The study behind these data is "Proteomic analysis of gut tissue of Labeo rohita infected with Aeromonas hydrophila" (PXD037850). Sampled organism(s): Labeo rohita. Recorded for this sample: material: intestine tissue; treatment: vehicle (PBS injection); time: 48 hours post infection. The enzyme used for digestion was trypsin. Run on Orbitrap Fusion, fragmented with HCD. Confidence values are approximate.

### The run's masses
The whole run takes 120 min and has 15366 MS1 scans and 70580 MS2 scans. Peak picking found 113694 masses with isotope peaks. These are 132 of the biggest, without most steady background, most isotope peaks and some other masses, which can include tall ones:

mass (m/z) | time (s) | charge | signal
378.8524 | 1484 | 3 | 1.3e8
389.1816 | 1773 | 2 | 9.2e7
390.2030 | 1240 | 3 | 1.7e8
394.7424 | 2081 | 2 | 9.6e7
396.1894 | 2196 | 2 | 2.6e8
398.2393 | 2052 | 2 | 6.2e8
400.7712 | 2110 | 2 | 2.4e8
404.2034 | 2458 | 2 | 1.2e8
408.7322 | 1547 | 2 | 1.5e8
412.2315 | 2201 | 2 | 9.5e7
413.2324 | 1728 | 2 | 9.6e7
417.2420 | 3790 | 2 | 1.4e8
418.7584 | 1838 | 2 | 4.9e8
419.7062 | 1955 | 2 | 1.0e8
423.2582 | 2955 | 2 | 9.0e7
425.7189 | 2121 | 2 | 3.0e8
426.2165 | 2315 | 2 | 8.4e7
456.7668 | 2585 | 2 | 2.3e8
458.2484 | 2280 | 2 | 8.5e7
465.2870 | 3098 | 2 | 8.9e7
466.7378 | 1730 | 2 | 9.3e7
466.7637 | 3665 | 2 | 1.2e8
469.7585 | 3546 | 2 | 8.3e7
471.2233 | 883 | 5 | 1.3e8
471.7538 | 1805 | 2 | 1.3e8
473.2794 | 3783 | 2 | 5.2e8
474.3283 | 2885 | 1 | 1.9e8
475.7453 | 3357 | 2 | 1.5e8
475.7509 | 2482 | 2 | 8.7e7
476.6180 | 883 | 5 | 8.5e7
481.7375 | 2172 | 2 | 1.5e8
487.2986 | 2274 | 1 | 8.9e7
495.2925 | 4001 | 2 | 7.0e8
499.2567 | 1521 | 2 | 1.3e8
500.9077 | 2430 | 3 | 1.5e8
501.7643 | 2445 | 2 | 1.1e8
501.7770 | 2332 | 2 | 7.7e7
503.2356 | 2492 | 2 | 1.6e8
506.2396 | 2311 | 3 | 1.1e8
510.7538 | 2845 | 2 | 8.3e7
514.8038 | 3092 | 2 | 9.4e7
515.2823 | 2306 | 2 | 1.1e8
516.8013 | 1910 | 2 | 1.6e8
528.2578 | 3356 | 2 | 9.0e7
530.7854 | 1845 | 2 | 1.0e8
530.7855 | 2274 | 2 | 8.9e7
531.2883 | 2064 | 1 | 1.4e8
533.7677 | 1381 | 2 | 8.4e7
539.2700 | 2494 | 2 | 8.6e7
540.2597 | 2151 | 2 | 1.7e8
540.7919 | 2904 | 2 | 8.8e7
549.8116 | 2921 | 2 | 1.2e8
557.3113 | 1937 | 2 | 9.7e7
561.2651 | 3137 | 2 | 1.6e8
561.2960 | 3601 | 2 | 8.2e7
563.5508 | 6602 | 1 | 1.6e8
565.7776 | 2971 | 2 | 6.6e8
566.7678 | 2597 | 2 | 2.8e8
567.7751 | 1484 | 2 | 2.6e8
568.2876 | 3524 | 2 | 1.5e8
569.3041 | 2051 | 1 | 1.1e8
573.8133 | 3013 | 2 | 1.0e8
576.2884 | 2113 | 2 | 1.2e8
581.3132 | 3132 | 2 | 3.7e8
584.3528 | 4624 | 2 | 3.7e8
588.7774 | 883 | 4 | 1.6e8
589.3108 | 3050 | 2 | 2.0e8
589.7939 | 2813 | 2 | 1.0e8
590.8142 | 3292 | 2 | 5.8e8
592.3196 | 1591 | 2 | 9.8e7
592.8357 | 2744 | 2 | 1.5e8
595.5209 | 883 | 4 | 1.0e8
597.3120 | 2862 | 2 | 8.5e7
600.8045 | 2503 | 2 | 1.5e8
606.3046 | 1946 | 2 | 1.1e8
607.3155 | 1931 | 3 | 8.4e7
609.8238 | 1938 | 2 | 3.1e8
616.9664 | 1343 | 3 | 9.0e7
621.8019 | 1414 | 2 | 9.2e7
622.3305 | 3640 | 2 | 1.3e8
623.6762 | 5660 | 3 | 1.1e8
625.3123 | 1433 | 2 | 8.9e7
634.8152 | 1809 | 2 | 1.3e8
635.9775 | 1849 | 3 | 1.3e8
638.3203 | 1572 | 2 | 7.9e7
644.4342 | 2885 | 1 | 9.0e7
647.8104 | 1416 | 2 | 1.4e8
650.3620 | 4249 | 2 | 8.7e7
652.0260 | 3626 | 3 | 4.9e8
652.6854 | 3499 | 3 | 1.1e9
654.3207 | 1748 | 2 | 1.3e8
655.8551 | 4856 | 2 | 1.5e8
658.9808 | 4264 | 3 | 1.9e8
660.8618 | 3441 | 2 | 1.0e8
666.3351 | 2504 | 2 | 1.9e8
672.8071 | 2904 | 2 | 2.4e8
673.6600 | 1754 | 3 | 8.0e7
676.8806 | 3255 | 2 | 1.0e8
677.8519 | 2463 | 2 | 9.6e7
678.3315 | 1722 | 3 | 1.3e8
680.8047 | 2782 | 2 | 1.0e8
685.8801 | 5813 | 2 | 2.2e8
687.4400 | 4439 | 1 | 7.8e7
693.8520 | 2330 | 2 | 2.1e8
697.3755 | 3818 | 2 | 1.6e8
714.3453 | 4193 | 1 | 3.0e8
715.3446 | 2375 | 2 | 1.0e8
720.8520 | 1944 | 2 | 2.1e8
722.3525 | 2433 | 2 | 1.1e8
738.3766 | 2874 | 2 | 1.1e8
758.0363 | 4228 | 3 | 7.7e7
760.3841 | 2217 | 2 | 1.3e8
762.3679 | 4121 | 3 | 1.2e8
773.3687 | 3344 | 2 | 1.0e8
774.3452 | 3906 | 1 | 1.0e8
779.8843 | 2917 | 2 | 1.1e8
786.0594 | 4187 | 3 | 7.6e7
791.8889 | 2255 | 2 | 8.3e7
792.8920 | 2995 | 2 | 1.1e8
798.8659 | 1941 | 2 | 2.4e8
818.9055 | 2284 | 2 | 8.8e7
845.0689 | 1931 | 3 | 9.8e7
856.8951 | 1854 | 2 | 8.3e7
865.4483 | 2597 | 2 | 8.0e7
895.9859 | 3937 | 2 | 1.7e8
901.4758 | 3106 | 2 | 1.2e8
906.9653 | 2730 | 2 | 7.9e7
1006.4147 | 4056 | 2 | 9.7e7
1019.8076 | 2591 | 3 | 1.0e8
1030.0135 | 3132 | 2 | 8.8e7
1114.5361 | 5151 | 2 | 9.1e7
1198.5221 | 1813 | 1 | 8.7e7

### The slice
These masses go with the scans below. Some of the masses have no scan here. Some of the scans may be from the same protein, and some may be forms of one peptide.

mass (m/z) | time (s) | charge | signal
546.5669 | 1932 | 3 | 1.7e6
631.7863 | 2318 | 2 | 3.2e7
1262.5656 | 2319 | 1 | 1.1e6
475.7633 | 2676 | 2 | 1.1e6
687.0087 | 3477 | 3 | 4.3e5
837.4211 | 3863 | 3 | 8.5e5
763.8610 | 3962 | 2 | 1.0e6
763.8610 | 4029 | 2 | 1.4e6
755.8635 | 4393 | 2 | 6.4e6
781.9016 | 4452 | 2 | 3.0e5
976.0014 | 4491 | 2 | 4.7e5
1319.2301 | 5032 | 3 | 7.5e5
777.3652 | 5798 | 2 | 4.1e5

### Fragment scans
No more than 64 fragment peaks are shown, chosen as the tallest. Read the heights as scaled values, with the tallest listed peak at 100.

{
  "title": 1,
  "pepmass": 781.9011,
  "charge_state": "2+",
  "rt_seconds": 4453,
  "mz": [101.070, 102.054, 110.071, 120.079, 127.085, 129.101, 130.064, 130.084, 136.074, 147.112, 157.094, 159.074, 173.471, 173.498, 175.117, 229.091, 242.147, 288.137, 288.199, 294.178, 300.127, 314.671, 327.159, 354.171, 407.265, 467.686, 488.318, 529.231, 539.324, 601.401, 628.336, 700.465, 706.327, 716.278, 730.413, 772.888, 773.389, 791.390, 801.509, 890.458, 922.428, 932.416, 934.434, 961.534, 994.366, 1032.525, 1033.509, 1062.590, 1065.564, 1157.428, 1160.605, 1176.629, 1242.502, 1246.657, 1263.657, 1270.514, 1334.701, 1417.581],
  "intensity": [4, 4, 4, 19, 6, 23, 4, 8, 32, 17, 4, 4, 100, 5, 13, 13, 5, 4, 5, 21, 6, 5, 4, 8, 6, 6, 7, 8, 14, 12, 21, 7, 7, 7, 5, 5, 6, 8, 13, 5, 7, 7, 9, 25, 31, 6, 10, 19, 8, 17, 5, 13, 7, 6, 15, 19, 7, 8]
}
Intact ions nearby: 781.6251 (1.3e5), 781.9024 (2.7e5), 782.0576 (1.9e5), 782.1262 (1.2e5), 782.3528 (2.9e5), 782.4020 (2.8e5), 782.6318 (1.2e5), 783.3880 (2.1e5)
Best hit: GGNASNTC(+57.02)TVLSLLR
ID confidence: near certain, 99%
Protein: Ketohexokinase (H4Q32_010833, A0ABQ8LU76)
Ion assignments: y1 175.117, b3 229.091, y2 288.199, b4 300.127, y4 488.318, y5 601.401, y6 700.465, p-H2O++ 772.888, p-NH3++ 773.389, y7 801.509, y8 961.534, y9 1062.590, y10 1176.629, y11 1263.657, y12 1334.701

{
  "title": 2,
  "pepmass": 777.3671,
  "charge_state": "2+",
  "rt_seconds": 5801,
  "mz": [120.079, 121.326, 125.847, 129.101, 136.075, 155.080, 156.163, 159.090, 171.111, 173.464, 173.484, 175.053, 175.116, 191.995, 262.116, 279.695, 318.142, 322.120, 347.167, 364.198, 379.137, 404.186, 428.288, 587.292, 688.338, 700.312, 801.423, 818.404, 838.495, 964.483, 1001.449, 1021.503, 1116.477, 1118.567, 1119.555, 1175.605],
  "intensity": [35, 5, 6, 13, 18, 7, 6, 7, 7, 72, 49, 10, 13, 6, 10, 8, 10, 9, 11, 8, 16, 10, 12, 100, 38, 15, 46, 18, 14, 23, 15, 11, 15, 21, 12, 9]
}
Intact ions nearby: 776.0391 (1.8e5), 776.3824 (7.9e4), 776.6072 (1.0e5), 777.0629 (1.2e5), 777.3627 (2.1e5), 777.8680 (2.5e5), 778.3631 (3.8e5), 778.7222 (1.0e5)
Best hit: (+43.01)-MFGGPGYLTPPMSR
ID confidence: very likely, 90%
Protein: Desmin (H4Q32_011882, A0ABQ8MKH9)
Ion assignments: immonium F 120.079, immonium Y 136.075, int GP 155.080, b1 175.053, y1 175.116, int FGG 262.116, int PGY 318.142, b2 322.120, b3 379.137, y5 587.292, y6 688.338, y7 801.423, y8 964.483, y9 1021.503, y10 1118.567

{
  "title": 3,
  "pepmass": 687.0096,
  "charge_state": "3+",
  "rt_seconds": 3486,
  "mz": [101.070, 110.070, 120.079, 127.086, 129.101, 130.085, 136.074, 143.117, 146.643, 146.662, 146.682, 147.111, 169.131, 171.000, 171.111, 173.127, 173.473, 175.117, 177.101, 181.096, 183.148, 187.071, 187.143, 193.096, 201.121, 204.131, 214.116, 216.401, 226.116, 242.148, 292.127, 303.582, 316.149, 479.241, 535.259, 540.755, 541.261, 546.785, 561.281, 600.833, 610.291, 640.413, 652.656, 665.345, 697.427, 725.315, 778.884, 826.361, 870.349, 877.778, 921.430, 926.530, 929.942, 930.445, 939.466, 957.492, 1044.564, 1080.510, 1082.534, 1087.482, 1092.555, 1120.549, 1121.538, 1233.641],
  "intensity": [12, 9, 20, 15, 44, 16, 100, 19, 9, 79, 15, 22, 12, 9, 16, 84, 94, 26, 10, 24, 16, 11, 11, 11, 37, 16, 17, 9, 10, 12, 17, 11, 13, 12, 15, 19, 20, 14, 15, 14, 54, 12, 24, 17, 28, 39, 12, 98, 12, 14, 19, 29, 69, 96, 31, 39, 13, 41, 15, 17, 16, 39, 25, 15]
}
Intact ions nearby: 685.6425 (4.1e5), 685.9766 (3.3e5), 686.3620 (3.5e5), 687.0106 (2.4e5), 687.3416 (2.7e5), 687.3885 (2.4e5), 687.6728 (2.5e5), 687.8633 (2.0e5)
Best hit: SLDSTRPVTYITDSNYAR
ID confidence: very likely, 90%
Protein: Beta-glucuronidase (H4Q32_003429, A0ABQ8MQH1)
Ion assignments: immonium Y 136.074, a2 173.127, y1 175.117, b2 201.121, b3 316.149, b9++ 479.241, y5 610.291, y6 725.315, y7 826.361, y8-H2O 921.430, y16++ 929.942, y16++ isotope 930.445, b9-H2O 939.466, b9 957.492, a10 1092.555, b10 1120.549, b11 1233.641

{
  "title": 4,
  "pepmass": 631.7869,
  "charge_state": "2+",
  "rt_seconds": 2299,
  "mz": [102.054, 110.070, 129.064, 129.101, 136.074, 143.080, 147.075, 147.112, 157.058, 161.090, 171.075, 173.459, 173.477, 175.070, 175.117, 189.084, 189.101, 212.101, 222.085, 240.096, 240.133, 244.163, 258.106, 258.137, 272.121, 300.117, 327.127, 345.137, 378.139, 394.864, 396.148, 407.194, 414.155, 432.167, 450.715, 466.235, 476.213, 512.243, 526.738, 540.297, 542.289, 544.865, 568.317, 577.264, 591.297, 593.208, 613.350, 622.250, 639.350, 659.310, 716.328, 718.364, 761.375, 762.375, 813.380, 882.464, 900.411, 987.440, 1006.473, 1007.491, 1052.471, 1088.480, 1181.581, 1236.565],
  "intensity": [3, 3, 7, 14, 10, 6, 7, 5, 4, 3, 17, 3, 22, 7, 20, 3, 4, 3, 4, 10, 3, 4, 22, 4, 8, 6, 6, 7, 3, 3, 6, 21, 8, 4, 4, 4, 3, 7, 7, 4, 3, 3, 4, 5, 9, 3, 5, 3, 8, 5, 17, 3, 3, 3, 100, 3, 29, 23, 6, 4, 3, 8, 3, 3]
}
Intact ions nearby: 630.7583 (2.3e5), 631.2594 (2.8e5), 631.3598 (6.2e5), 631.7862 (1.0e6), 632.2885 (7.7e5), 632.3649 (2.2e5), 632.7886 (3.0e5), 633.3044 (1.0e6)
Best hit: SSTSSPGFSSYR
ID confidence: near certain, 99%
Protein: Desmin (H4Q32_011882, A0ABQ8MKH9)
Ion assignments: immonium Y 136.074, a2 147.075, b2-H2O 157.058, int ST-CO 161.090, int ST-H2O 171.075, b2 175.070, y1 175.117, int ST 189.084, b3-H2O 258.106, int SSP 272.121, b4-H2O 345.137, y7++ 407.194, b5-H2O 432.167, y4 512.243, y5 659.310, y6 716.328, y7 813.380, y8 900.411, y9 987.440, y10 1088.480

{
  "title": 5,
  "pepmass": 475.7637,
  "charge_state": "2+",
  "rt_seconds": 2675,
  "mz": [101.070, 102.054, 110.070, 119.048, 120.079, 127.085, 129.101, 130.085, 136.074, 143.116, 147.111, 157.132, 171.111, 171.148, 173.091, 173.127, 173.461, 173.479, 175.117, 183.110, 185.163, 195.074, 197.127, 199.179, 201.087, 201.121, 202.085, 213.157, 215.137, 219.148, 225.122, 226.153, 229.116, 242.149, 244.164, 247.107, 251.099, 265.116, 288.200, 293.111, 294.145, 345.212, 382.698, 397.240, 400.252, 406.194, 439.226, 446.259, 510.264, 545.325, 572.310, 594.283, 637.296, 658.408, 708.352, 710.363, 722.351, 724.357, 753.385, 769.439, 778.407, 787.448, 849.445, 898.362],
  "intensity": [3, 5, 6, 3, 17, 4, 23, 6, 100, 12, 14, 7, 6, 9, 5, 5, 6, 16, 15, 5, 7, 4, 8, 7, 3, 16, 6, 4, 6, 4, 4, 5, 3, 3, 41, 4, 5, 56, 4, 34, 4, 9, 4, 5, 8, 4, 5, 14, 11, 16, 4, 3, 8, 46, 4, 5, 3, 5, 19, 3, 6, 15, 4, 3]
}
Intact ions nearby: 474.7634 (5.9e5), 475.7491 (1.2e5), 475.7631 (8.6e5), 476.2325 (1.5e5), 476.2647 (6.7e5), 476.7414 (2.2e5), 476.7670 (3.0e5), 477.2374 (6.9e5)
Best hit: YELVTTPK
ID confidence: near certain, 99%
Protein: Cytochrome P450 20A1 (H4Q32_011809, A0ABQ8MLR0)
Ion assignments: immonium E 102.054, y1-H2O 129.101, y1-NH3 130.085, immonium Y 136.074, y1 147.111, int VT-CO 173.127, int VT-H2O 183.110, int LV-CO 185.163, int VT 201.121, int LV 213.157, y2-H2O 226.153, y2 244.164, a2 265.116, b2 293.111, y3 345.212, b3 406.194, y4 446.259, y5 545.325, y6 658.408, y7-H2O 769.439, y7 787.448

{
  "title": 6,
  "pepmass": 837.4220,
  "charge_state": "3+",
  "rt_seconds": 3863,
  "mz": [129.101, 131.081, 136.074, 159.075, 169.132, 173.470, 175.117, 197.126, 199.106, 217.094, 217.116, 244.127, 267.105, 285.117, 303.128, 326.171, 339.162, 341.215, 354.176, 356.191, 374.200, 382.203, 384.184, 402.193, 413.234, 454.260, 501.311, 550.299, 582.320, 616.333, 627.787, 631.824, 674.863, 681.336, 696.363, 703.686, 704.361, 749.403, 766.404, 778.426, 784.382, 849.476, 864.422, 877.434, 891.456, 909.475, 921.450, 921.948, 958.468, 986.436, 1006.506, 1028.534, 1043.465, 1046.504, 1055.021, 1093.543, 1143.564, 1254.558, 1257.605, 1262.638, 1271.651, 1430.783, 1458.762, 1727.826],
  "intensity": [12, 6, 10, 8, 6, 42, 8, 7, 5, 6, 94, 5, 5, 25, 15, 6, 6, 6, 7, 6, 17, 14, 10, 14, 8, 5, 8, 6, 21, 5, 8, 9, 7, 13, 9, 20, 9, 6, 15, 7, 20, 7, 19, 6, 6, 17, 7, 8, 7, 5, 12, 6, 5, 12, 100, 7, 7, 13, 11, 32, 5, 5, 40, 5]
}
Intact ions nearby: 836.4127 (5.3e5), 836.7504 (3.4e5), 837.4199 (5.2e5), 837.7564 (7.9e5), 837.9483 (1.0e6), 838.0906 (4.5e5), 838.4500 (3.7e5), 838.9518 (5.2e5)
Best hit: SASGVPGLNPTEEKDGNLQDIVNR
ID confidence: near certain, 99%
Protein: Cytochrome P450 20A1 (H4Q32_011809, A0ABQ8MLR0)
Ion assignments: a2 131.081, b2 159.075, y1 175.117, int SGV 244.127, b4-H2O 285.117, b4 303.128, int NLQ 356.191, a5 374.200, int PGLN 382.203, b5-H2O 384.184, b5 402.193, y4 501.311, y5 616.333, y15++ 864.422, y16++ 921.450, y16++ isotope 921.948, y18++ 1006.506, y9 1028.534, y19-NH3++ 1046.504, y19++ 1055.021, y10 1143.564, y11 1271.651, y15 1727.826

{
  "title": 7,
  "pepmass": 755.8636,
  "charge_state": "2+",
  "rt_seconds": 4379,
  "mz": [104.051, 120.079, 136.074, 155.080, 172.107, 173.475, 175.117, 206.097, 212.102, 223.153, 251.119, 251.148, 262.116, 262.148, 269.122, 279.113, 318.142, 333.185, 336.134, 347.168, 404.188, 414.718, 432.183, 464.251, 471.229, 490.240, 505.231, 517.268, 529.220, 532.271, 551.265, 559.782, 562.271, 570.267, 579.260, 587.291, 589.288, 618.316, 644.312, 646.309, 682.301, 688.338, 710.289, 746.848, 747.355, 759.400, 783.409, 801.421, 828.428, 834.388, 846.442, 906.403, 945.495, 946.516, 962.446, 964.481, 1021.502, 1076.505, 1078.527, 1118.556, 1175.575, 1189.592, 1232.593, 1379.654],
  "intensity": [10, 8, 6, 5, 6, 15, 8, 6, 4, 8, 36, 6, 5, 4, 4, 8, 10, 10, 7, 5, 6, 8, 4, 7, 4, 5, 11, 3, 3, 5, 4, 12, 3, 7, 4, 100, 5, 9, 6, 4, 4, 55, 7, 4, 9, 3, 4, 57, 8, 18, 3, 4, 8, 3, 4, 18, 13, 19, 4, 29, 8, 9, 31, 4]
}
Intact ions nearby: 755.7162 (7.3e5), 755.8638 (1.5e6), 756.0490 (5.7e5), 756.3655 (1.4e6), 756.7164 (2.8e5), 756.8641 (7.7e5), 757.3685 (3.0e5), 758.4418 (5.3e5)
Relative to scan 2, this peptide measures about 43.01 Da lighter. The peaks in common include scan 2's y1, y5, y6, y7, y8, y9 and y10. Moved by the same mass: scan 2's b2 to 279.113, b3 to 336.134.
Best hit: MFGGPGYLTPPMSR
ID confidence: near certain, 99%
Protein: Desmin (H4Q32_011882, A0ABQ8MKH9)
Ion assignments: immonium M 104.051, immonium F 120.079, immonium Y 136.074, int GP 155.080, y1 175.117, int GGP 212.102, a2 251.119, int FGG 262.116, y2 262.148, int GGPG 269.122, b2 279.113, int PGY 318.142, b3 336.134, y4 490.240, b6-H2O 529.220, int PGYLT 532.271, y10-NH3++ 551.265, y10++ 559.782, y5-NH3 570.267, y5 587.291, y6 688.338, b7 710.289, p-H2O++ 746.848, y7-H2O 783.409, y7 801.421, b9-H2O 906.403, y8 964.481, y9 1021.502, y10 1118.556, y11 1175.575, y12 1232.593, y13 1379.654

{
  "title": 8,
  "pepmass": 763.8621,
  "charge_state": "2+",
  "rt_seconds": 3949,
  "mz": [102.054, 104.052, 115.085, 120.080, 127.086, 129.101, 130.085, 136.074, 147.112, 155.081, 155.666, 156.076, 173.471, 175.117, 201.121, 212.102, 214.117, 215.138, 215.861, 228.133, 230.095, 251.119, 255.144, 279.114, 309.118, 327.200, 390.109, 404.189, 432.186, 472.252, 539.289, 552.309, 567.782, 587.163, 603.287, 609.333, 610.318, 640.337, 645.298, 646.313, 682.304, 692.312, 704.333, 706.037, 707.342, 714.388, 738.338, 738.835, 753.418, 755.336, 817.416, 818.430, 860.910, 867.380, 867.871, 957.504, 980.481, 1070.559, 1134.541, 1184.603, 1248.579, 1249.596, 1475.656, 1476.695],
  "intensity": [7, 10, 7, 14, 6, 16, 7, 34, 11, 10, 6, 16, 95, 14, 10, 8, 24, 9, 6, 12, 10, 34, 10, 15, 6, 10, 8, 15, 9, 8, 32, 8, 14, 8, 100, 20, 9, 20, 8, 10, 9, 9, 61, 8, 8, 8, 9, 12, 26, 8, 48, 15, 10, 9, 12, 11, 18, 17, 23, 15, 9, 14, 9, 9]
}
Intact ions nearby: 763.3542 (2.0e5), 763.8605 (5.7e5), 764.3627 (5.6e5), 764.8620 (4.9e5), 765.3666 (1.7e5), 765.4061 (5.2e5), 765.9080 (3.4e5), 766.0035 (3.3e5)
Against scan 7, this peptide measures about 16.00 Da heavier. Recurring here: scan 7's b2 and y1. Shifted by that mass: that scan's y5 to 603.287, y6 to 704.333, y7 to 817.416, y8 to 980.481, y10 to 1134.541.
Best hit: MFGGPGYLTPPM(+15.99)SR
ID confidence: near certain, 99%
Protein: Desmin (H4Q32_011882, A0ABQ8MKH9)
Ion assignments: immonium M 104.052, immonium F 120.080, immonium Y 136.074, y1 175.117, int GGP 212.102, a2 251.119, b2 279.114, y5-CH4SO 539.289, y10++ 567.782, y5 603.287, y6-CH4SO 640.337, y6 704.333, y7-CH4SO 753.418, p-NH3++ 755.336, y7 817.416, y8 980.481, y10-CH4SO 1070.559, y10 1134.541, y12-CH4SO 1184.603, y12 1248.579

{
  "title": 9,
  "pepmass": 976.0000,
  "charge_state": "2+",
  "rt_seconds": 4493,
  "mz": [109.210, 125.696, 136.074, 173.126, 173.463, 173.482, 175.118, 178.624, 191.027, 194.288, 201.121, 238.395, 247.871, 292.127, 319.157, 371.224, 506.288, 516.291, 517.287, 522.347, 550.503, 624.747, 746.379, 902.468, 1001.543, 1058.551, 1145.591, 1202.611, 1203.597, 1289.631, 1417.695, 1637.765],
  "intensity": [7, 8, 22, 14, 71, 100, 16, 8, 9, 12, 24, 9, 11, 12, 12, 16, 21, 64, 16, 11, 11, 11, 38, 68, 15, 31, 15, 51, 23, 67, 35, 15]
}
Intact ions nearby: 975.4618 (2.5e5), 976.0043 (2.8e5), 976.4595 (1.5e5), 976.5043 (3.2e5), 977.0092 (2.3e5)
Best hit: SLLGYQSGSGVGVTEPMIR
ID confidence: near certain, 99%
Protein: Cytochrome P450 20A1 (H4Q32_011809, A0ABQ8MLR0)
Ion assignments: immonium Y 136.074, a2 173.126, y1 175.118, b2 201.121, int YQ 292.127, b4 371.224, y4 516.291, y6 746.379, y8 902.468, y9 1001.543, y10 1058.551, y11 1145.591, y12 1202.611, y13 1289.631, y14 1417.695, y16 1637.765

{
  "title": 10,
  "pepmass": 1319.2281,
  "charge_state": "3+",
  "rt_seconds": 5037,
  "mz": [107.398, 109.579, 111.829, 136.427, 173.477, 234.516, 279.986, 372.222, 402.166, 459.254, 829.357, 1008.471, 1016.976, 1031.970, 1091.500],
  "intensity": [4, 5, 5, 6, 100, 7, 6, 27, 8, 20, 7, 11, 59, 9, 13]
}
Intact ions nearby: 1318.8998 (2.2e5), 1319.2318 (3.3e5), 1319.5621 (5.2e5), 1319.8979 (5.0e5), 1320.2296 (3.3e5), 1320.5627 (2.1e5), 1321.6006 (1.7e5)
Best hit: DTNALC(+57.02)EEHNVDGC(+57.02)FC(+57.02)PPGTVFDDISNTGC(+57.02)ISPQK isolated at M+1
ID confidence: toss-up, 55%
Could also be: something unlisted [toss-up, 45%]
Protein: Mucin-2-like protein (ROHU_000990, A0A498P3U5), if the peptide is right
Ion assignments: y3 372.222, b4 402.166, y4 459.254, y19-NH3++ 1008.471, y19++ 1016.976, y10 1091.500

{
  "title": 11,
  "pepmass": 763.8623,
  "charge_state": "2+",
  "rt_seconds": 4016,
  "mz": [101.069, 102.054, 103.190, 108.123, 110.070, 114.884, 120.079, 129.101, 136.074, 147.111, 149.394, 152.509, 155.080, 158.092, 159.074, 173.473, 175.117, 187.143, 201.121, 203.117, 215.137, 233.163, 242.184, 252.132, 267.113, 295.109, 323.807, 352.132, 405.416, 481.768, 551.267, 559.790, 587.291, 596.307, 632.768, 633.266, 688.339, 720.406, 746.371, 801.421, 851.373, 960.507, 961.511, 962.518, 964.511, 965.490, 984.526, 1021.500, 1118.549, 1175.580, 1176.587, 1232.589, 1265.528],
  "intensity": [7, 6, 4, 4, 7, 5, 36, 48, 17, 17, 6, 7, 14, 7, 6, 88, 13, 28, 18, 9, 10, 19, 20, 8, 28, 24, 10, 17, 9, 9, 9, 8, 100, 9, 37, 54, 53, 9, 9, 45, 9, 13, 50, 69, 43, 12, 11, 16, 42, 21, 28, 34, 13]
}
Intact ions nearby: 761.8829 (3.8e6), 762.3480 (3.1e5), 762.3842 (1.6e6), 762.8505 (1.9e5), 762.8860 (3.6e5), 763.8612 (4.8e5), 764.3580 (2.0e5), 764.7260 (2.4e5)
Against scan 7, this peptide measures about 16.00 Da heavier. Shared peaks include that scan's y5, y6, y7, y9, y10, y10++, y11 and y12. Shifted by that mass: scan 7's b2 to 295.109, b3 to 352.132.
Best hit: M(+15.99)FGGPGYLTPPMSR
ID confidence: near certain, 99%
Protein: Desmin (H4Q32_011882, A0ABQ8MKH9)
Ion assignments: immonium F 120.079, immonium Y 136.074, int GP 155.080, y1-NH3 158.092, y1 175.117, int LT-CO 187.143, int LT 215.137, a2 267.113, b2 295.109, b3 352.132, y10-NH3++ 551.267, y10++ 559.790, y5 587.291, y6 688.339, y7 801.421, y9 1021.500, y10 1118.549, y11 1175.580, y11 isotope 1176.587, y12 1232.589

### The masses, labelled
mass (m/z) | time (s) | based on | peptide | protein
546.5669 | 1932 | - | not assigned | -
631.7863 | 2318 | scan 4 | SSTSSPGFSSYR | Desmin (A0ABQ8MKH9)
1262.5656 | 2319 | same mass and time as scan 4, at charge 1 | SSTSSPGFSSYR | Desmin (A0ABQ8MKH9)
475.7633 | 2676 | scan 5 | YELVTTPK | Cytochrome P450 20A1 (A0ABQ8MLR0)
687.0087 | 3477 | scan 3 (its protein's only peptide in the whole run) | SLDSTRPVTYITDSNYAR | Beta-glucuronidase (A0ABQ8MQH1) (rests on one peptide)
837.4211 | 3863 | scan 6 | SASGVPGLNPTEEKDGNLQDIVNR | Cytochrome P450 20A1 (A0ABQ8MLR0)
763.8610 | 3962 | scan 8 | MFGGPGYLTPPM(+15.99)SR | Desmin (A0ABQ8MKH9)
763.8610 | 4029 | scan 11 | M(+15.99)FGGPGYLTPPMSR | Desmin (A0ABQ8MKH9)
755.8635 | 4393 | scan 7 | MFGGPGYLTPPMSR | Desmin (A0ABQ8MKH9)
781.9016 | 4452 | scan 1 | GGNASNTC(+57.02)TVLSLLR | Ketohexokinase (A0ABQ8LU76)
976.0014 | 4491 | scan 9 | SLLGYQSGSGVGVTEPMIR | Cytochrome P450 20A1 (A0ABQ8MLR0)
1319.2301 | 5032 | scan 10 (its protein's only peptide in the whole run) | DTNALC(+57.02)EEHNVDGC(+57.02)FC(+57.02)PPGTVFDDISNTGC(+57.02)ISPQK isolated at M+1 (uncertain) | Mucin-2-like protein (A0A498P3U5), if the peptide is right (rests on one peptide)
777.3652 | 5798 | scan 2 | (+43.01)-MFGGPGYLTPPMSR | Desmin (A0ABQ8MKH9)

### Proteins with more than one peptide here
- Scans 2, 4, 7, 8 and 11: 2 peptides of Desmin (H4Q32_011882, A0ABQ8MKH9). These scans cover residues 16-29 and 55-66 of its 504 residues.
- Scans 5, 6 and 9: 3 peptides of Cytochrome P450 20A1 (H4Q32_011809, A0ABQ8MLR0). These scans cover residues 28-51, 106-124 and 384-391 of its 864 residues.